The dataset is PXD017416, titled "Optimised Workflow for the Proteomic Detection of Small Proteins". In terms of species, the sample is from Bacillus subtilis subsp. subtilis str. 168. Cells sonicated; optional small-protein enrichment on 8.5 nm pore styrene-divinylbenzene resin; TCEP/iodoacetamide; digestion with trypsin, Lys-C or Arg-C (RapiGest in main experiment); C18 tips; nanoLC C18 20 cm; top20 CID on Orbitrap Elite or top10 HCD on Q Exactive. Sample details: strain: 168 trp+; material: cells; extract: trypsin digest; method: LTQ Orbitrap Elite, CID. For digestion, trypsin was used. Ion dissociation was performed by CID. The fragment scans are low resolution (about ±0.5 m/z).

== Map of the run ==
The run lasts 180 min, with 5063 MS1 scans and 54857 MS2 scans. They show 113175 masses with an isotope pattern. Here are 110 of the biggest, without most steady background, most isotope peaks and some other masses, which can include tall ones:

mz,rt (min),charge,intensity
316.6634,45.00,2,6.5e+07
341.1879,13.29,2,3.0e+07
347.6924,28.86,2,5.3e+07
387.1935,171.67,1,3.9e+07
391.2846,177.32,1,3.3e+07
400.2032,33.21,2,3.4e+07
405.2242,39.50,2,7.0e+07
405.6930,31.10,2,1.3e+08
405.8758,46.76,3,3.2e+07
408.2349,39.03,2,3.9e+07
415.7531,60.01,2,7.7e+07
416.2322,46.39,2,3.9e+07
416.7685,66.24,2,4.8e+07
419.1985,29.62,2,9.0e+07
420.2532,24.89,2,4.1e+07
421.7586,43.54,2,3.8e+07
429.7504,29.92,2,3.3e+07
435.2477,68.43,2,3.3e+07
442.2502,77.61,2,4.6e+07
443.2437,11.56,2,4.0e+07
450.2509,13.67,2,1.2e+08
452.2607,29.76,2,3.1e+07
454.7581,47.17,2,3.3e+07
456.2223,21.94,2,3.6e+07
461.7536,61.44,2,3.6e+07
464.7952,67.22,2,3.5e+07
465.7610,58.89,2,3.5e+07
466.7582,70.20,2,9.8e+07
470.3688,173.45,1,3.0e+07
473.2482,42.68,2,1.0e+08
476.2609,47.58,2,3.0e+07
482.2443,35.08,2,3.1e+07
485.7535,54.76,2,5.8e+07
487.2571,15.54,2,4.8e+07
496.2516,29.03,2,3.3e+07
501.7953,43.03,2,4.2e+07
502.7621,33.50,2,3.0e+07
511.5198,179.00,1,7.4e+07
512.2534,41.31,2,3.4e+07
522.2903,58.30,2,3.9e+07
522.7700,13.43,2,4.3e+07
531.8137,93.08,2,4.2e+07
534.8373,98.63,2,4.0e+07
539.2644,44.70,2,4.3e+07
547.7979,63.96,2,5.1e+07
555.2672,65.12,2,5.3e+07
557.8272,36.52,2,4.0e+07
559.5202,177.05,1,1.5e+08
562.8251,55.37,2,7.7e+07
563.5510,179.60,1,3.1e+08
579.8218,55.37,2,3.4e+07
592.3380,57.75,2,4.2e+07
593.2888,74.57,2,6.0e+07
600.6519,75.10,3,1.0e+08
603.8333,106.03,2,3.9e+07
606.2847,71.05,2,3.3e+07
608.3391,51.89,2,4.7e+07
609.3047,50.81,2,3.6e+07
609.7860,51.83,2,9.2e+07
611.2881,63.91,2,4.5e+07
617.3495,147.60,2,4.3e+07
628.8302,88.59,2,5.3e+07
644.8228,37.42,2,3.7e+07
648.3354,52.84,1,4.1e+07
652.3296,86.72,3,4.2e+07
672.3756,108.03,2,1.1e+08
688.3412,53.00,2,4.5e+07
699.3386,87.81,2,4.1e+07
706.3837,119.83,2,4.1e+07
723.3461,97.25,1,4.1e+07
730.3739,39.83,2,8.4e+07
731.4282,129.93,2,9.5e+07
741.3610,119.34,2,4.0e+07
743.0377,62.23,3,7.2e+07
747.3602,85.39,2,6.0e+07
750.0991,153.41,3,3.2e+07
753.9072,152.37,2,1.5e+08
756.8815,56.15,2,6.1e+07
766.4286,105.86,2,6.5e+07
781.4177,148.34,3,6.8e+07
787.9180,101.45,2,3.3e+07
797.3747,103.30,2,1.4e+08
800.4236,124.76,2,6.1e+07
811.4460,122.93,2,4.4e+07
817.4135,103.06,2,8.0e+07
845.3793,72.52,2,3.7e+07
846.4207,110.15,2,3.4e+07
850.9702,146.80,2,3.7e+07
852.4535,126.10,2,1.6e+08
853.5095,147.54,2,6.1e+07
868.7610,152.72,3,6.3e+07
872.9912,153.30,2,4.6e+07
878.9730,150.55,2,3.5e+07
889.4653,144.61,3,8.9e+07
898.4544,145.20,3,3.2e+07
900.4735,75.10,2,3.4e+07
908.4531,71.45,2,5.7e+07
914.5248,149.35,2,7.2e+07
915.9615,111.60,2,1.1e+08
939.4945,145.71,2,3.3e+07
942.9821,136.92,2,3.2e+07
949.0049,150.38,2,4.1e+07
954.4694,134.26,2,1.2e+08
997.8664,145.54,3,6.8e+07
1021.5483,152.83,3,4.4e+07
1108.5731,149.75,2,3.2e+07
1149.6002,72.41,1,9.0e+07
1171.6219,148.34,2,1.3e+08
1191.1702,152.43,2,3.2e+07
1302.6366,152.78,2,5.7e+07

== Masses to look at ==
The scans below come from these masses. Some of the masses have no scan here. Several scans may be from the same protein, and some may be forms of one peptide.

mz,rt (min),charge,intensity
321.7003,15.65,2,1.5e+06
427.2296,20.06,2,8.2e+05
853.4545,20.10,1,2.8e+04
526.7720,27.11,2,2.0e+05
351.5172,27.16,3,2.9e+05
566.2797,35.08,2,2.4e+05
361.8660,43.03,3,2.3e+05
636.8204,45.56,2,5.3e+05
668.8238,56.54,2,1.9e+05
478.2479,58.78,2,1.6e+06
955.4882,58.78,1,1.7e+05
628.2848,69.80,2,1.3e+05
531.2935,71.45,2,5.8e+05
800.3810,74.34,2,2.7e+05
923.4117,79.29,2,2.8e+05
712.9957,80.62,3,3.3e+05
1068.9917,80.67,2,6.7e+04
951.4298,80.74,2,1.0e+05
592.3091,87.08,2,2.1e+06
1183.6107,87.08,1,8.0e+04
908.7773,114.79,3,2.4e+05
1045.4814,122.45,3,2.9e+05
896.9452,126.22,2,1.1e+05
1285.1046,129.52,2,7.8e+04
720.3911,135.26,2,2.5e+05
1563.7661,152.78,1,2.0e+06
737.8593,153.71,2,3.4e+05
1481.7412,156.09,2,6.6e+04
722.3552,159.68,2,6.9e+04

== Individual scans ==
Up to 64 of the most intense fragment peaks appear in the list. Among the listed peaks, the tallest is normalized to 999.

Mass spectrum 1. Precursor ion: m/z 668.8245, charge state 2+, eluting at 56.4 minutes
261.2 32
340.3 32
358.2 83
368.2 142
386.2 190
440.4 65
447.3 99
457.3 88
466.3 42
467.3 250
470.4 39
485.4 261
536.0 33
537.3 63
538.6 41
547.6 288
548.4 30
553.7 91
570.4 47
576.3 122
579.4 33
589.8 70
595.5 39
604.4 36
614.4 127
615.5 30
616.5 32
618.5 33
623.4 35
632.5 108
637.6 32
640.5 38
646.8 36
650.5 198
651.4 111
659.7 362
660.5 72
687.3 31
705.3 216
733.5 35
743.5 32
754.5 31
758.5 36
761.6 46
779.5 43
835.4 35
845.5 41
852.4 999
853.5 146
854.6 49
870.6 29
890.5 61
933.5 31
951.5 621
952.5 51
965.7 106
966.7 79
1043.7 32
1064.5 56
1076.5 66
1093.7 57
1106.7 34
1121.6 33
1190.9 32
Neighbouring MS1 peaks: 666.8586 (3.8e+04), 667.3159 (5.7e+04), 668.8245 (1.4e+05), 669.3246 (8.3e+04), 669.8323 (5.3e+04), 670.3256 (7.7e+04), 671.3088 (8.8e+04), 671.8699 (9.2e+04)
Annotated peaks: y2 at 261.2; a5 at 358.2; b5-H2O at 368.2; b5 at 386.2; y4 at 447.3; a6 at 457.3; b6-H2O at 467.3; b6 at 485.4; y5 at 576.3; a7 at 604.4; b7-H2O at 614.4; b7-H2O+i at 615.5; b7 at 632.5; prec-H2O^2 at 659.7; y6-H2O at 687.3; y6 at 705.3; b8-H2O at 743.5; b8 at 761.6; y7-NH3 at 835.4; y7 at 852.4; y7+i at 853.5; b9 at 890.5; y8-H2O at 933.5; y8 at 951.5; y8+i at 952.5; y9 at 1064.5; b11 at 1076.5; y10 at 1121.6
Rank 1: TGGGLVFEEGENK, 99%

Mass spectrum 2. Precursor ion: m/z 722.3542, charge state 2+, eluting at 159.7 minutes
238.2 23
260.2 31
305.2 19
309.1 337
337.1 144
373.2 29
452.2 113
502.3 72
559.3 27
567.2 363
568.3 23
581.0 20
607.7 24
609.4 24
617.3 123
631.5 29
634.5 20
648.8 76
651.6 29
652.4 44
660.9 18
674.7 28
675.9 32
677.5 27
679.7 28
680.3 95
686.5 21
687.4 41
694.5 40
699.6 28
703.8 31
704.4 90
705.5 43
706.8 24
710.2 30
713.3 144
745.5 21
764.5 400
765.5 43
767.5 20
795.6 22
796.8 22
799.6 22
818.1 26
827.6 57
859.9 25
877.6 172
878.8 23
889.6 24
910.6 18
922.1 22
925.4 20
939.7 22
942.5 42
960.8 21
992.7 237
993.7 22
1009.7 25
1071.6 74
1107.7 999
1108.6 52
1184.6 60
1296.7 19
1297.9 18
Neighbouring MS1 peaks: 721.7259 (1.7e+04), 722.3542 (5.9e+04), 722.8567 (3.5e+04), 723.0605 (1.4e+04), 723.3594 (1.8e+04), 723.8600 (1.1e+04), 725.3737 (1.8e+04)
Annotated peaks: -
Rank 1: unidentified

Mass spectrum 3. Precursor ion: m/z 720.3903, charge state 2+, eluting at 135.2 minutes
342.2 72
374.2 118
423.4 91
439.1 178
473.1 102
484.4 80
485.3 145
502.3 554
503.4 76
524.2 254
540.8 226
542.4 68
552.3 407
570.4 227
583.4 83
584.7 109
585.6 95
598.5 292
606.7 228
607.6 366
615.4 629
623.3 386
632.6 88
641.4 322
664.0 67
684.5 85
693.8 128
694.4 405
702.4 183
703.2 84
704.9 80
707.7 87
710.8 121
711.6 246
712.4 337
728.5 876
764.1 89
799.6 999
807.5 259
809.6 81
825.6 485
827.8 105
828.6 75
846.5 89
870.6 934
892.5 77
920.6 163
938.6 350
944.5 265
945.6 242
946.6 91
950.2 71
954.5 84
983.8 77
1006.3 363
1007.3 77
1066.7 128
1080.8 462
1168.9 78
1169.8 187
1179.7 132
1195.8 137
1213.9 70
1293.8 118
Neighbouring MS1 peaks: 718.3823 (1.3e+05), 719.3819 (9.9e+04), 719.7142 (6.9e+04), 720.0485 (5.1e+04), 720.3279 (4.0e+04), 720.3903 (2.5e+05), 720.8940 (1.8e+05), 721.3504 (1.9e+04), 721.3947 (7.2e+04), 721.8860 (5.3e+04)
Annotated peaks: b3-H2O at 342.2; b4-H2O at 439.1; y4-H2O at 484.4; y4-NH3 at 485.3; y4 at 502.3; y4+i at 503.4; a5 at 542.4; b5-H2O at 552.3; b5 at 570.4; y11^2 at 598.5; y5 at 615.4; b6-H2O at 623.3; b6 at 641.4; b7-H2O at 694.4; prec-H2O^2 at 711.6; b7 at 712.4; y6 at 728.5; y7 at 799.6; b8-H2O at 807.5; b8 at 825.6; y8 at 870.6; b9-H2O at 920.6; b9 at 938.6; y9 at 983.8; b10 at 1066.7; y10 at 1080.8; b11 at 1179.7; y11 at 1195.8; b12 or y12-NH3 at 1293.8
Rank 1: EDDPIAALIQLNK, 99%

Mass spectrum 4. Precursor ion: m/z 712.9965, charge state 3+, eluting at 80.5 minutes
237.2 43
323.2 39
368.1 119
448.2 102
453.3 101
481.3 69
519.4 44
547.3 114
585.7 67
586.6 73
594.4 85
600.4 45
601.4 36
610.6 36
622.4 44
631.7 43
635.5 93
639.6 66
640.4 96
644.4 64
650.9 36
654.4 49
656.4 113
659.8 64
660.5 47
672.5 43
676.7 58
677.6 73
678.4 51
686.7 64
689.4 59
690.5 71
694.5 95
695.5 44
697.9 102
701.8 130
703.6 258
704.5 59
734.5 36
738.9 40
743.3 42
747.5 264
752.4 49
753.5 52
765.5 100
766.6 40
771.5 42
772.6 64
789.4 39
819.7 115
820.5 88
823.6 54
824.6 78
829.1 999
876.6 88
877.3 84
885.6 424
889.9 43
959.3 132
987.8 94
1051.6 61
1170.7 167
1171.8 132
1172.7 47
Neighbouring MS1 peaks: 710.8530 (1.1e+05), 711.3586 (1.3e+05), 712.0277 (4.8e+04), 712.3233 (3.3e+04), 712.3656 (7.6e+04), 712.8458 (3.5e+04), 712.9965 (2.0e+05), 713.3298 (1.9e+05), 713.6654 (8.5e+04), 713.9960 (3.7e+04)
Annotated peaks: b3 at 368.1; a4 at 453.3; b4 at 481.3; y4-H2O at 519.4; y5 at 594.4; b10^2 at 622.4; y11^2 at 640.4; b5 at 644.4; y6-H2O at 690.5; y12^2 at 697.9; b6 at 743.3; y13^2 or y7-H2O at 747.5; y7 at 765.5; y7+i at 766.6; b13^2 at 772.6; y14^2 at 829.1; y15-H2O^2 or y8-H2O at 876.6; y15^2 at 885.6; y16^2 at 959.3; y17^2 at 987.8
Rank 1: YGFIYVDRDNEGNGTFNR, 99%

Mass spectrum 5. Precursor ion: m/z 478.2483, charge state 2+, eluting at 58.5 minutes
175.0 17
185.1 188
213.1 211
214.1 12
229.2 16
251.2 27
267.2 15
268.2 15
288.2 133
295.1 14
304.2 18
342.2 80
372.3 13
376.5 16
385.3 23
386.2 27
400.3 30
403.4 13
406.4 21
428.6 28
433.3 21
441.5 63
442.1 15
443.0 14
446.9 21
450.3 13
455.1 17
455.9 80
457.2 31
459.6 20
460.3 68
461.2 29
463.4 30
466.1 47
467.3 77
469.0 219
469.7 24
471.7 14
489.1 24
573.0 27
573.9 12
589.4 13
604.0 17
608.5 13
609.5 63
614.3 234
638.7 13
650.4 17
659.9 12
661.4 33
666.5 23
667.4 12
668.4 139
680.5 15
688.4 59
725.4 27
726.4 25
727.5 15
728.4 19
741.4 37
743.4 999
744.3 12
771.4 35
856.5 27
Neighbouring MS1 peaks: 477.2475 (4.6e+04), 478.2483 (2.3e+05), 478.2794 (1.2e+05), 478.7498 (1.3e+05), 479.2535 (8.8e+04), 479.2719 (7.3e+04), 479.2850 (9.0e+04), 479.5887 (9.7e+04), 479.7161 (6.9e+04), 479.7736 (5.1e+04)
Annotated peaks: a2 at 185.1; b2 at 213.1; b3 at 342.2; y3 at 467.3; prec-H2O^2 at 469.0; b4 at 489.1; y4 at 614.3; y5-H2O at 725.4; y5 at 743.4; y5+i at 744.3; y6 at 856.5
Rank 1: VIEFYER, 99%

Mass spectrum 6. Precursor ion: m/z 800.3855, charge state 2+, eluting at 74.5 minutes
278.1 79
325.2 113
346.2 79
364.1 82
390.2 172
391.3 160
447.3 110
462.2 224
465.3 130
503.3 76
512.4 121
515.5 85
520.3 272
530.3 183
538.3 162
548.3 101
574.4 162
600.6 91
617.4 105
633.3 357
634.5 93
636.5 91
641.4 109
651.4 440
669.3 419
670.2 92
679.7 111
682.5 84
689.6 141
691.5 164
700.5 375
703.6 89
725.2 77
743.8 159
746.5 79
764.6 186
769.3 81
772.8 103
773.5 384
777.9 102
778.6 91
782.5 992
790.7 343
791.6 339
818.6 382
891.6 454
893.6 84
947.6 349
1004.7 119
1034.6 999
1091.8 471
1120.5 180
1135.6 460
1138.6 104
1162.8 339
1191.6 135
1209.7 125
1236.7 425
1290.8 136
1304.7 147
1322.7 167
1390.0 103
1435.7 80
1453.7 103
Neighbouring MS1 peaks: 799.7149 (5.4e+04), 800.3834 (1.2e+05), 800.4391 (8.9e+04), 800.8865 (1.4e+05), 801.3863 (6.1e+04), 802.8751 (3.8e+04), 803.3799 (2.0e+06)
Annotated peaks: y2 at 278.1; b3-H2O at 346.2; b3 at 364.1; y3 at 391.3; b4-H2O at 447.3; y4 at 462.2; b4 at 465.3; a5 at 538.3; b5-H2O at 548.3; y6 at 689.6; y12-H2O^2 at 691.5; y12^2 at 700.5; b7 at 782.5; y7 at 818.6; y8 at 947.6; y9 at 1034.6; b10-H2O at 1120.5; y10 at 1135.6; b10 at 1138.6; b11-H2O at 1191.6; b11 at 1209.7; y11 at 1236.7; b12-H2O at 1304.7; b12 at 1322.7; b13-H2O at 1435.7; b13 at 1453.7
Rank 1: EAYTTSEENLALMK, 99%

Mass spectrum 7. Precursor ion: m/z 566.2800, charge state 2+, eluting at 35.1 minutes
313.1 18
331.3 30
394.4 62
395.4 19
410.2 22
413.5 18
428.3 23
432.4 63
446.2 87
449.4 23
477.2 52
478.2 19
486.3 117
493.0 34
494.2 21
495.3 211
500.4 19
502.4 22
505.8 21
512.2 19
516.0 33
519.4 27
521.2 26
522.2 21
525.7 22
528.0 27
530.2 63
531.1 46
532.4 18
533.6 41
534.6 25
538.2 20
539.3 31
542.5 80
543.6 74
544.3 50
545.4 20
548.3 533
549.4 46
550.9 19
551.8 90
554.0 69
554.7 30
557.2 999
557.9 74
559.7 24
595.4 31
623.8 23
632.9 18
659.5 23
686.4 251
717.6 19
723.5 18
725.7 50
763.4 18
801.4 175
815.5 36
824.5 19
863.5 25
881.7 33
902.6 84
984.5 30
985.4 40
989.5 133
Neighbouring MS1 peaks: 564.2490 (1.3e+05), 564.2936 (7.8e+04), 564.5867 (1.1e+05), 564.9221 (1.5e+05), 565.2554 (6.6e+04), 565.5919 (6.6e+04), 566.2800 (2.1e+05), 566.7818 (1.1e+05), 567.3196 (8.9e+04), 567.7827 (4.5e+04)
Annotated peaks: b5-H2O at 428.3; b5 at 446.2; y9-H2O^2 at 486.3; y9^2 at 495.3; prec-H2O^2 at 557.2; y6 at 686.4; y7 or b8 at 801.4; y8 at 902.6; b10 at 985.4; y9 at 989.5
Rank 1: AASTDPEELAK, 95%

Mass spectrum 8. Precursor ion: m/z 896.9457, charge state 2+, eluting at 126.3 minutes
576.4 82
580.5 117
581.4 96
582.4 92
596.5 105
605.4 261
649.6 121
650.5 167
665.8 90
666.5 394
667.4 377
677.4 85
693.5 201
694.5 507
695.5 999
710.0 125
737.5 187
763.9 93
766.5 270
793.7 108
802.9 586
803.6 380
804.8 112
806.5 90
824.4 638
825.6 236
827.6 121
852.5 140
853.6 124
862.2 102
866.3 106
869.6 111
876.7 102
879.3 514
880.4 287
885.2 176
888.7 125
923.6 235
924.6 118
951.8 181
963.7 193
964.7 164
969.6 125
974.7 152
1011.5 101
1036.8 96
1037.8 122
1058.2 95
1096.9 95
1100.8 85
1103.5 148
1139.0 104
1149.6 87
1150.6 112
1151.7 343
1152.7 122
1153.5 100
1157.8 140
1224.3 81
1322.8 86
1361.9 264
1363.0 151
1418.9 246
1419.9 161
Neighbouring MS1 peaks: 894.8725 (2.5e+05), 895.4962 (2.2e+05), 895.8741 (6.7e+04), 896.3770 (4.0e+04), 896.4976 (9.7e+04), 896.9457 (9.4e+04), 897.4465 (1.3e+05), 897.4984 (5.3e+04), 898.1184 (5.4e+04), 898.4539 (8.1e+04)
Annotated peaks: y11^2 at 576.4; y6 at 666.5; y14^2 at 710.0; y7 at 737.5; y15^2 at 802.9; y8-H2O at 806.5; y8 at 824.4; y8+i at 825.6; b8-H2O at 852.5; y9 at 923.6; y9+i at 924.6; b9 at 969.6; y11 at 1151.7; y11+i at 1152.7; y13 at 1361.9; y13+i at 1363.0; y14 at 1418.9; y14+i at 1419.9
Rank 1: TSWGPIDLVSASTAEMK, 99%

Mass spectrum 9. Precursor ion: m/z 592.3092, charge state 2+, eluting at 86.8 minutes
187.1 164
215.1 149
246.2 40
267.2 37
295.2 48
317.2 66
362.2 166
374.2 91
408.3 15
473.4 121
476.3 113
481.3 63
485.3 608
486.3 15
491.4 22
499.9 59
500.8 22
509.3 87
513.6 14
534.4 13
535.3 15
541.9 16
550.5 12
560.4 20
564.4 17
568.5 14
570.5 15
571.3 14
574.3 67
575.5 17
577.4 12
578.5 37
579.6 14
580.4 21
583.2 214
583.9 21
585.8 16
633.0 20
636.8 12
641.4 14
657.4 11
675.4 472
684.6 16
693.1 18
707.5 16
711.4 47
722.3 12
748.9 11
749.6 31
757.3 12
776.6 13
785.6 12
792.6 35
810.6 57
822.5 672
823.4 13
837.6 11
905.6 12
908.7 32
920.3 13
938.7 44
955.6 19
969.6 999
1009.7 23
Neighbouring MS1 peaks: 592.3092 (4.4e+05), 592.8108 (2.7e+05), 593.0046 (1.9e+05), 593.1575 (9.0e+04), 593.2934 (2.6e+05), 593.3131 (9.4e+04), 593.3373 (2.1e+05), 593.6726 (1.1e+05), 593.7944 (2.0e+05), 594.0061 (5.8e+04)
Annotated peaks: a2 at 187.1; b2 at 215.1; y2 at 246.2; b3 at 362.2; y3 at 374.2; y4 at 473.4; y8-H2O^2 at 476.3; y8^2 at 485.3; b4-H2O at 491.4; b4 at 509.3; b5-H2O at 578.5; b5-H2O+i at 579.6; prec-H2O^2 at 583.2; y6 at 675.4; b6 at 711.4; b7-H2O at 792.6; b7 at 810.6; y7 at 822.5; y7+i at 823.4; b8 at 938.7; y8 at 969.6; b9 at 1009.7
Rank 1: TLFFSDVQAR, 99%

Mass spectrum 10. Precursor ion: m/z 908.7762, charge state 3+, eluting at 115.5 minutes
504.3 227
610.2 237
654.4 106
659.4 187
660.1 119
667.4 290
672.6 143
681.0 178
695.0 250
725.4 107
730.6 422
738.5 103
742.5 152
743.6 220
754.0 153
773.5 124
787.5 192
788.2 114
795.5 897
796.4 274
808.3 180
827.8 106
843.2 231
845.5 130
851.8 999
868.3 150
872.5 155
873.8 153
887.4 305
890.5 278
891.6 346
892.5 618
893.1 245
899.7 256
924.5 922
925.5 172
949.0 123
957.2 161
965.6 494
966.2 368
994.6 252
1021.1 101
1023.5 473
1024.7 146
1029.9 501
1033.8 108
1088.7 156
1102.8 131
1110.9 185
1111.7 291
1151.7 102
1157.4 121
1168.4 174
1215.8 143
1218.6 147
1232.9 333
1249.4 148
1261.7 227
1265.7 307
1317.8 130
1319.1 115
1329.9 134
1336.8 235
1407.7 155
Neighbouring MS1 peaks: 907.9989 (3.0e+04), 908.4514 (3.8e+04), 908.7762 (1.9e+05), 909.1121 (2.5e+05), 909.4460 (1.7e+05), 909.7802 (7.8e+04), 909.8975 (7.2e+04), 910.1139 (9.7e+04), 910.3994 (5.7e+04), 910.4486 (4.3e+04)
Annotated peaks: y5 at 504.3; b11^2 at 610.2; b12^2 at 659.4; y6 at 667.4; b13^2 at 695.0; b14^2 at 730.6; y7 at 738.5; y15^2 at 754.0; b15^2 at 787.5; y8 at 795.5; y8+i at 796.4; b16^2 at 851.8; y9 at 924.5; y9+i at 925.5; b18^2 at 965.6; y10 at 1023.5; y10+i at 1024.7; b20^2 at 1029.9; y11 at 1151.7; b22^2 at 1168.4; b11 at 1218.6; b23^2 at 1232.9; y12 at 1265.7; b12 at 1317.8; y13 at 1336.8; y14 at 1407.7
Rank 1: RFPEGFLWGGAVAANQVEGAYNEGGK, 99%

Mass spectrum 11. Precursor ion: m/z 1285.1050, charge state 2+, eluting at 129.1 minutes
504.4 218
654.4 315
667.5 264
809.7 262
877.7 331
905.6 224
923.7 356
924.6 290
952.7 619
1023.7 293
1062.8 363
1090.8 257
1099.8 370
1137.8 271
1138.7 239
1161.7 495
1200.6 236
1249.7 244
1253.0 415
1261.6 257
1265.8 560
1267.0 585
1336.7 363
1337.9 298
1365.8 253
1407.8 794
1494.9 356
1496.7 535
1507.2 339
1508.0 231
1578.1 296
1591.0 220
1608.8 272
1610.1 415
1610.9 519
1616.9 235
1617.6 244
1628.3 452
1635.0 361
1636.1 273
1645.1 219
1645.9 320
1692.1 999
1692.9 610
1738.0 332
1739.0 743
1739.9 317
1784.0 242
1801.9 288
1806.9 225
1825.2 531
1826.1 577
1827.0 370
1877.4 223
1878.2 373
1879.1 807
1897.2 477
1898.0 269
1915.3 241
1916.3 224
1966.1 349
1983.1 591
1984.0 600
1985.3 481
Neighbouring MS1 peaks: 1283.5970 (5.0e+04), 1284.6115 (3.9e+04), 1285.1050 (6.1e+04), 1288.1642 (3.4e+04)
Annotated peaks: y5 at 504.4; y6 at 667.5; b7 at 877.7; y10 at 1023.7; b10 at 1062.8; b11 at 1161.7; y12 at 1265.8; y13 at 1336.7; y14 at 1407.8; y16 at 1578.1; y17-H2O or a16 at 1616.9; y17 at 1635.0; y17+i at 1636.1; b16 at 1645.1; y18 at 1692.1; y18+i at 1692.9; y19 at 1878.2
Rank 1: FPEGFLWGGAVAANQVEGAYNEGGK as its M+1 isotope, 50%; or FPEGFLWGGAVAAN(deam)QVEGAYNEGGK, 25%; or FPEGFLWGGAVAANQ(deam)VEGAYNEGGK, 10%

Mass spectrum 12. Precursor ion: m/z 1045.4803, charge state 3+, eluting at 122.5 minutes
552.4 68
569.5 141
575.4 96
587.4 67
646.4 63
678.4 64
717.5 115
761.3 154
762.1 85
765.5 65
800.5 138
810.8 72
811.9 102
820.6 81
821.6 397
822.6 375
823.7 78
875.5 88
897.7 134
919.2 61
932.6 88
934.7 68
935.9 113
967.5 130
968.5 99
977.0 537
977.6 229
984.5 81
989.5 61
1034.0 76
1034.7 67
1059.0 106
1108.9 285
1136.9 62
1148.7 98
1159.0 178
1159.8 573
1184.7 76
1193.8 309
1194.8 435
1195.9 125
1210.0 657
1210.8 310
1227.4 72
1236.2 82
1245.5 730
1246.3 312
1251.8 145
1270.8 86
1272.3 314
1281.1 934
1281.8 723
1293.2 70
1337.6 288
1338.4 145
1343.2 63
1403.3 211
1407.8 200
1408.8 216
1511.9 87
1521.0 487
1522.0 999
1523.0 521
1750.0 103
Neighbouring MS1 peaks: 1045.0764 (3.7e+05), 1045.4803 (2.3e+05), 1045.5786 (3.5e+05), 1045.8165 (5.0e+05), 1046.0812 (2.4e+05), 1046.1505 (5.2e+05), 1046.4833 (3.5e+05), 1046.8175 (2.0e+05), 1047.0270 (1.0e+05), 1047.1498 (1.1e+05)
Annotated peaks: b5 or y15^3 at 575.4; b6 at 646.4; y5 at 678.4; b7 at 717.5; b15^2 or b8-H2O at 800.5; y14^2 at 811.9; y7 at 820.6; y8 at 967.5; y8+i at 968.5; b18^2 at 977.6; y19^2 at 1108.9; y20^2 at 1159.0; b22-H2O^2 at 1184.7; b22^2 at 1193.8; y21^2 at 1210.0; y22-H2O^2 at 1236.2; y22^2 at 1245.5; y23^2 at 1281.1; y24^2 at 1337.6
Rank 1: IGC(cam)MIAATTTYPMTSKPEDVFAAMENER, 99%

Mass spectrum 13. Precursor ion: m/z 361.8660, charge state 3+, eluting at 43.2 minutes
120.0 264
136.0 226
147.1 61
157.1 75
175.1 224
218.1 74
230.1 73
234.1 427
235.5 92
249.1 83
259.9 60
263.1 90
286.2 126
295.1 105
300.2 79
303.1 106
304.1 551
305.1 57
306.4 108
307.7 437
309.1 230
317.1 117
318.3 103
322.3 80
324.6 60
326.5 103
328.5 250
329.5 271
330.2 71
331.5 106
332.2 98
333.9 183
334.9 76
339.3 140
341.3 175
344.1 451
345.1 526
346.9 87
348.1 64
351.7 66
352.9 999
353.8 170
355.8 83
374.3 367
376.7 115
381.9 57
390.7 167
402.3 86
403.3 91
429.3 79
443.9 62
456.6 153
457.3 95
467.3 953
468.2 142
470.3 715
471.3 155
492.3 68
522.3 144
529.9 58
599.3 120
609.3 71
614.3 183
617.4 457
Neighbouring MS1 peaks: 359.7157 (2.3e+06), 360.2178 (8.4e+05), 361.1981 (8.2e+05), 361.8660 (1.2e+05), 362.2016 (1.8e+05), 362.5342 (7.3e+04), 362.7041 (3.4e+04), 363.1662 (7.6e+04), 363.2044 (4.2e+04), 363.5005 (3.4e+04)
Relative to scan 5, this peptide measures about 128.09 Da heavier. The peaks in common include scan 5's y3 and y4. Moved by the same mass: scan 5's b2 to 341.3 (b3 here), b3 to 470.3 (b4 here), b4 to 617.4 (b5 here).
Annotated peaks: imm. F at 120.0; imm. Y at 136.0; y1 at 175.1; b5-H2O^2 at 300.2; y2 at 304.1; y4^2 at 307.7; b5^2 at 309.1; b3 at 341.3; b6^2 at 390.7; y3 at 467.3; y3+i at 468.2; b4 at 470.3; b4+i at 471.3; b5-H2O at 599.3; y4 at 614.3; b5 at 617.4
Rank 1: KVIEFYER, 99%

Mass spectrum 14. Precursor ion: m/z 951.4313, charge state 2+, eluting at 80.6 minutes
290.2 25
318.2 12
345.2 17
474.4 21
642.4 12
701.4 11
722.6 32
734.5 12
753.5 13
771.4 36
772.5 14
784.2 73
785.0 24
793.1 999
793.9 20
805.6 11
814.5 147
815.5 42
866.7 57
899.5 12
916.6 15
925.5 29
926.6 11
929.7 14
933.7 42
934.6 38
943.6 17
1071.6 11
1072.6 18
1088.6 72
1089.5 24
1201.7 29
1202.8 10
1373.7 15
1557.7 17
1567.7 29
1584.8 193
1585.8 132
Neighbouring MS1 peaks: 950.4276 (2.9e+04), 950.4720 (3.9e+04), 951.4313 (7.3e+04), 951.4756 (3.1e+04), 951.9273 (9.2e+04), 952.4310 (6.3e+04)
Annotated peaks: a2 at 290.2; b2 at 318.2; y4 at 474.4; b6 at 701.4; y14^2 at 793.1; y7 at 814.5; y7+i at 815.5; y15^2 at 866.7; y8-H2O at 925.5; b9-NH3 at 1071.6; b9 at 1088.6; b9+i at 1089.5; y10 at 1201.7; y10+i at 1202.8; b13 at 1557.7; y14-NH3 at 1567.7; y14 at 1584.8; y14+i at 1585.8
Rank 1: (cam)-IFPNGDEEEPNEEGLR, 85%

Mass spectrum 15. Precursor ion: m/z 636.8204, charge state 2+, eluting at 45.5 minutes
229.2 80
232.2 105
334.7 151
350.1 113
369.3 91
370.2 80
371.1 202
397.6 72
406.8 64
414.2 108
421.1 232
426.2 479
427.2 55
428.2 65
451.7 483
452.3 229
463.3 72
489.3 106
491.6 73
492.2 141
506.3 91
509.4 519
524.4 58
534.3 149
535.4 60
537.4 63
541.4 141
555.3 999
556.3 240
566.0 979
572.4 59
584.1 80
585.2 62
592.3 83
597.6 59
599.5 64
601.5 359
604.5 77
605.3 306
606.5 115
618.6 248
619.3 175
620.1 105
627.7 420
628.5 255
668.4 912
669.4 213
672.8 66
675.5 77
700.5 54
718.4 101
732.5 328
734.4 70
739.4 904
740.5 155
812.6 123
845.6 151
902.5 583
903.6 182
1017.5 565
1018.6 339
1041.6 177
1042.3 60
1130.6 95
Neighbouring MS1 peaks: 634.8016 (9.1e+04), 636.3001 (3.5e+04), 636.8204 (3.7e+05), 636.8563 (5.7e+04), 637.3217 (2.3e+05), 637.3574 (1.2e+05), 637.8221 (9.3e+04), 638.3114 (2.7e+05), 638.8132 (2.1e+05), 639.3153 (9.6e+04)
Annotated peaks: -
Rank 1: no confident match

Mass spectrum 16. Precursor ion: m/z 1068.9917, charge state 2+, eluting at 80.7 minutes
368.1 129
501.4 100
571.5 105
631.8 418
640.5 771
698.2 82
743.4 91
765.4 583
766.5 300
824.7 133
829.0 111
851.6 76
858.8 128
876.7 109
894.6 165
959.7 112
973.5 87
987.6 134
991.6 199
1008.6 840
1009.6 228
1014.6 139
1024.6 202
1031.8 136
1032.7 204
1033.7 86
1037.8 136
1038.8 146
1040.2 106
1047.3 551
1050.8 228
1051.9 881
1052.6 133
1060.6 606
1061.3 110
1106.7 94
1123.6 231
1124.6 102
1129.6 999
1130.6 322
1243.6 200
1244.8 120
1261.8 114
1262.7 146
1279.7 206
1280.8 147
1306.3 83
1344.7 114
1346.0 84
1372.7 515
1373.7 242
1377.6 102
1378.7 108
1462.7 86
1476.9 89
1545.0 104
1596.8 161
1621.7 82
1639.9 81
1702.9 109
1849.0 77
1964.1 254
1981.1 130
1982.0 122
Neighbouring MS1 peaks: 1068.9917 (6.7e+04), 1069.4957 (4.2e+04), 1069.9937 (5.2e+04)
The same neutral mass as scan 4, at another charge and at about the same time. Shared peaks include that scan's b3, b6, y7, y11^2, y14^2 and y17^2.
Annotated peaks: b3 at 368.1; y11^2 at 640.5; b6 at 743.4; y7 at 765.4; y7+i at 766.5; y14^2 at 829.0; b15^2 at 851.6; y8 at 894.6; y17^2 at 987.6; y9-NH3 at 991.6; y9 at 1008.6; y9+i at 1009.6; b8 at 1014.6; y10 at 1123.6; y10+i at 1124.6; b9 at 1129.6; b9+i at 1130.6; b10 at 1243.6; b10+i at 1244.8; y11-H2O at 1261.8; y11-NH3 at 1262.7; y11 at 1279.7; y11+i at 1280.8; a11 at 1344.7; b11 at 1372.7; b11+i at 1373.7; y12-NH3 at 1377.6; y12-NH3+i at 1378.7; b16 at 1849.0
Rank 1: YGFIYVDRDNEGNGTFNR, 99%

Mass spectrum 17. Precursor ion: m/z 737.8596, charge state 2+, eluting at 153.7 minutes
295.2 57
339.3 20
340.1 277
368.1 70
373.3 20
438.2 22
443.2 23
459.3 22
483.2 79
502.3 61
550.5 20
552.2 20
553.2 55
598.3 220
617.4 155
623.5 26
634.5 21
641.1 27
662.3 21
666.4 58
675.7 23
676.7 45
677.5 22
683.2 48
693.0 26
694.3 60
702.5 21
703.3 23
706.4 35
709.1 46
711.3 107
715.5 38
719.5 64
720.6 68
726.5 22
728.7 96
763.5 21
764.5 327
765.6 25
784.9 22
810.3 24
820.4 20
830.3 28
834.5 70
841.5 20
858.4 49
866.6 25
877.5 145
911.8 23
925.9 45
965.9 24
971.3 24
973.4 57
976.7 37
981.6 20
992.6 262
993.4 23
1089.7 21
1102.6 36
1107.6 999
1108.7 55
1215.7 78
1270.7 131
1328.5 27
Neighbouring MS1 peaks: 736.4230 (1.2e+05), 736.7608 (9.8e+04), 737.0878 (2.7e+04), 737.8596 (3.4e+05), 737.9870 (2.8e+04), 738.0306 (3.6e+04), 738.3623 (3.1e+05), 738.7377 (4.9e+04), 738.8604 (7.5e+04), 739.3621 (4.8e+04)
Annotated peaks: a2 at 340.1; b2 at 368.1; y3 at 373.3; b3 at 483.2; y4 at 502.3; b4 at 598.3; y5 at 617.4; b5 at 711.3; prec-H2O^2 at 728.7; y6 at 764.5; y6+i at 765.6; b6 at 858.4; y7 at 877.5; b7 at 973.4; y8 at 992.6; y8+i at 993.4; y9-H2O at 1089.7; b8 at 1102.6; y9 at 1107.6; y9+i at 1108.7; b9 at 1215.7; y10 at 1270.7; b10 at 1328.5
Rank 1: (cam)-FYDDLFDELLK, 85%

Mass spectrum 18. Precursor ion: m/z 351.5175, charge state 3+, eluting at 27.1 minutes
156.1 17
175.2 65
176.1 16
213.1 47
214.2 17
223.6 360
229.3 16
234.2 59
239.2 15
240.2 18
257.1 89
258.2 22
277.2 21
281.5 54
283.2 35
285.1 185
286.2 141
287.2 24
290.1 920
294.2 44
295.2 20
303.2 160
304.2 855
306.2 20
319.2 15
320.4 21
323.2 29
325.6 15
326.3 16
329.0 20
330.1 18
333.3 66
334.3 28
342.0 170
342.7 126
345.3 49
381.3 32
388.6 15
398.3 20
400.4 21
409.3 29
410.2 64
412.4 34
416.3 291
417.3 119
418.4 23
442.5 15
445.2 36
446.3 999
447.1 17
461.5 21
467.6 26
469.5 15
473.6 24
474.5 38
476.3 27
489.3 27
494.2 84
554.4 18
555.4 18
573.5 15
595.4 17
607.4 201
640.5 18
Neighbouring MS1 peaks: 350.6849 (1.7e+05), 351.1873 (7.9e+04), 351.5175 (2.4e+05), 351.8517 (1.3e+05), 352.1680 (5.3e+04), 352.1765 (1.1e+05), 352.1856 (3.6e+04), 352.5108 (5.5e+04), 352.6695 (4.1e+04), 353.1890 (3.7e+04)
Annotated peaks: y4^2 at 223.6; y2 at 234.2; b6^2 at 304.2; y4 at 446.3; y4+i at 447.1; b5 at 494.2; b6 at 607.4
Rank 1: AGHDIIPDSK, 98%

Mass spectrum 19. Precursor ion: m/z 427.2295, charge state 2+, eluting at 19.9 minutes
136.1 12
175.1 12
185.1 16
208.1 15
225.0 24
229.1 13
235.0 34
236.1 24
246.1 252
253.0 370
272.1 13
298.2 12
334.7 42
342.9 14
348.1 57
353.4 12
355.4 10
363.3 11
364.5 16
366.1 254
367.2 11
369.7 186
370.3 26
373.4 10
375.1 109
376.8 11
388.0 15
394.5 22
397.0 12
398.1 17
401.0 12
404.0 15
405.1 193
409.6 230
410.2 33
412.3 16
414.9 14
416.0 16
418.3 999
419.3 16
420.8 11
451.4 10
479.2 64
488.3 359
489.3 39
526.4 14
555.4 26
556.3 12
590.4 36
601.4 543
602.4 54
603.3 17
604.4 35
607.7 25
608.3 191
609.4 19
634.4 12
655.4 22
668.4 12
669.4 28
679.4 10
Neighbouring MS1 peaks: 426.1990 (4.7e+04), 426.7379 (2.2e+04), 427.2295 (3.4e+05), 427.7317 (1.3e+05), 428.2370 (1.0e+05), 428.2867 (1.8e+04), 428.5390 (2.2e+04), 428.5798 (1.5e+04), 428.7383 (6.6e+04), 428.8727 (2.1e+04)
Annotated peaks: a2 at 225.0; b2-H2O at 235.0; y2 at 246.1; b2 at 253.0; b3-H2O at 348.1; b3 at 366.1; b3+i at 367.2; y6^2 at 369.7; y3 at 375.1; prec-H2O^2 at 418.3; b4 at 479.2; y4 at 488.3; y4+i at 489.3; b5-H2O at 590.4; y5 at 601.4; y5+i at 602.4; b5 at 608.3; b5+i at 609.4
Rank 1: DHLIEAR, 99%

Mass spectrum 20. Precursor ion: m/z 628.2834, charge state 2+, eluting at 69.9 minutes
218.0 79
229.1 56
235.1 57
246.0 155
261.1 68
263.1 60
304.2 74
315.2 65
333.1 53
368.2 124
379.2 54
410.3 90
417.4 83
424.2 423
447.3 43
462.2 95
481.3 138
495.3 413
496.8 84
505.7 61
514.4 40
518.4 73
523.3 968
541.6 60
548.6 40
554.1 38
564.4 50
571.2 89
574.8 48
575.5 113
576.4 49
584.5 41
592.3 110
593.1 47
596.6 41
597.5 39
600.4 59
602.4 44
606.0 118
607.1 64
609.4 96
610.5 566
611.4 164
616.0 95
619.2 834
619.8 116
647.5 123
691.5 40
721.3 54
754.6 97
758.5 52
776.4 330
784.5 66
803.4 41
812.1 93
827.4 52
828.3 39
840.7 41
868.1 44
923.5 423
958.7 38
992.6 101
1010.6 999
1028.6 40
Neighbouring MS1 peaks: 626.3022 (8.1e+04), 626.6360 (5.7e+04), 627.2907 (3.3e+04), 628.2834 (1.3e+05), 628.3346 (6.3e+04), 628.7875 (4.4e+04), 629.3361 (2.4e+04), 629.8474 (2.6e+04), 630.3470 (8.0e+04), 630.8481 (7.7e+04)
Annotated peaks: b2-NH3 at 229.1; b2 at 246.0; y2 at 304.2; b3-H2O at 315.2; b3 at 333.1; y3 at 417.4; b4-H2O at 462.2; y8-H2O^2 at 496.8; y4 at 518.4; y9^2 at 571.2; b5-NH3 at 592.3; b5-NH3+i at 593.1; b5 at 609.4; prec-H2O^2 at 619.2; y5 at 647.5; b6-NH3 at 721.3; y6-H2O at 758.5; y6 at 776.4; y7 at 923.5; y8-H2O at 992.6; y8 at 1010.6
Rank 1: NMSFEETLER, 99%

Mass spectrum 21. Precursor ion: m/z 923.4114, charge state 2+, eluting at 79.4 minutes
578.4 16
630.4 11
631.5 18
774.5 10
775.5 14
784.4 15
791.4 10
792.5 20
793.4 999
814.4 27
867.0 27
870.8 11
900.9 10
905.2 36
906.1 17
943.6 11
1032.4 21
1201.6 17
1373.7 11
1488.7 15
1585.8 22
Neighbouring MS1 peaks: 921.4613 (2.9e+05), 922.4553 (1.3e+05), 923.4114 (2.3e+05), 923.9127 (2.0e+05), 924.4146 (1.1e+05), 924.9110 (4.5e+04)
Relative to scan 14, the neutral mass is about 56.04 Da lighter. The peaks in common include scan 14's y7, y14^2 and y15^2. Moved by the same mass: scan 14's b9 to 1032.4.
Annotated peaks: y14^2 at 793.4; y7 at 814.4; y15^2 at 867.0; b9 at 1032.4; y14 at 1585.8
Rank 1: IFPN(deam)GDEEEPNEEGLR, 98%

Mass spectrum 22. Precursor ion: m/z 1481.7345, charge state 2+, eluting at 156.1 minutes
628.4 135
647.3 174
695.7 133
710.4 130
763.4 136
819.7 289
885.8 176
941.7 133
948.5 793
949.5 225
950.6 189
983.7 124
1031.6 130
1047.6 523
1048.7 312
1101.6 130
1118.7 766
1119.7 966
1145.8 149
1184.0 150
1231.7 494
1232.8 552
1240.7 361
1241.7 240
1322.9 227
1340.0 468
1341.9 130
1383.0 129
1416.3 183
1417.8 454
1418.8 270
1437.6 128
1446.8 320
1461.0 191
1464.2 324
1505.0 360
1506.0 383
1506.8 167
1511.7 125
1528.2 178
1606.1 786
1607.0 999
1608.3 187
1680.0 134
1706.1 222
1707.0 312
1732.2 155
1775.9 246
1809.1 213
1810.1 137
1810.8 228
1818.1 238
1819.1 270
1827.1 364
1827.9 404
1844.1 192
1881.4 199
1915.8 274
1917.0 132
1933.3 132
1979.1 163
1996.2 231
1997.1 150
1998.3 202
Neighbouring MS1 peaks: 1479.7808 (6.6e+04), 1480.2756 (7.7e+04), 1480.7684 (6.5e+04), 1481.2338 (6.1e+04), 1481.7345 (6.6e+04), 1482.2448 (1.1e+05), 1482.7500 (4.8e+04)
Annotated peaks: y9 at 948.5; y9+i at 949.5; y10 at 1047.6; y10+i at 1048.7; y11-NH3 at 1101.6; y11 at 1118.7; y12 at 1231.7; b12-H2O at 1240.7; y13 at 1417.8; y13+i at 1418.8; y14 at 1505.0; y14+i at 1506.0; y17 at 1818.1; y17+i at 1819.1
Rank 1: QLDEASSAIDN(deam)LVTSWLAVEGDVVSQSK, 75%; or Q(deam)LDEASSAIDNLVTSWLAVEGDVVSQSK, 15%

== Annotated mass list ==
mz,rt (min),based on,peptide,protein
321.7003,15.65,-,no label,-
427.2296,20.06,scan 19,DHLIEAR,bglH
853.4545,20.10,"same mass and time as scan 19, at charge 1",DHLIEAR,bglH
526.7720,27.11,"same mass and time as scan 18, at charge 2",AGHDIIPDSK,bglH
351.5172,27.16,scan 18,AGHDIIPDSK,bglH
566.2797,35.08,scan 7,AASTDPEELAK,bglH
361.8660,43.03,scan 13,KVIEFYER,bglH
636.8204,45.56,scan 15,no label,-
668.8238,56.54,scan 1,TGGGLVFEEGENK,bglH
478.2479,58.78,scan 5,VIEFYER,bglH
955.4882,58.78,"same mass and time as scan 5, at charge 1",VIEFYER,bglH
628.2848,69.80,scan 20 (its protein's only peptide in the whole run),NMSFEETLER,proG (rests on one peptide)
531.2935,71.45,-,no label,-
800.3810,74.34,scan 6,EAYTTSEENLALMK,efeU
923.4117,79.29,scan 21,IFPN(deam)GDEEEPNEEGLR,bglH
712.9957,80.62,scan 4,YGFIYVDRDNEGNGTFNR,bglH
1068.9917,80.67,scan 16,YGFIYVDRDNEGNGTFNR,bglH
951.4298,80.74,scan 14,(cam)-IFPNGDEEEPNEEGLR,bglH
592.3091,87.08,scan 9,TLFFSDVQAR,bglH
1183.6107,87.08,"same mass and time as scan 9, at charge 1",TLFFSDVQAR,bglH
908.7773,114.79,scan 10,RFPEGFLWGGAVAANQVEGAYNEGGK,bglH
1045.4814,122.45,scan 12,IGC(cam)MIAATTTYPMTSKPEDVFAAMENER,bglH
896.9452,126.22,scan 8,TSWGPIDLVSASTAEMK,bglH
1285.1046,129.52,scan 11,FPEGFLWGGAVAANQVEGAYNEGGK as its M+1 isotope (modification uncertain),bglH
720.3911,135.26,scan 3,EDDPIAALIQLNK,efeU
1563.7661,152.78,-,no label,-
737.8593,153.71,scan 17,(cam)-FYDDLFDELLK,bglH
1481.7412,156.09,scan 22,QLDEASSAIDN(deam)LVTSWLAVEGDVVSQSK (uncertain),efeU
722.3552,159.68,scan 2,no label,-

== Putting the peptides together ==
- Scans 1, 4, 5, 7, 8, 9, 10, 11, 12, 13, 14, 16, 17, 18, 19 and 21: 14 peptides of Aryl-phospho-beta-D-glucosidase BglH (bglH, P40740). These scans cover residues 7-32, 92-118, 147-154, 185-197, 218-255, 257-266, 311-321, 394-400, 413-429 and 432-449 of its 469 residues.
- Scans 3, 6 and 22: 3 peptides of Iron permease EfeU (efeU, P39595). These scans cover residues 23-35 and 147-188 of its 481 residues.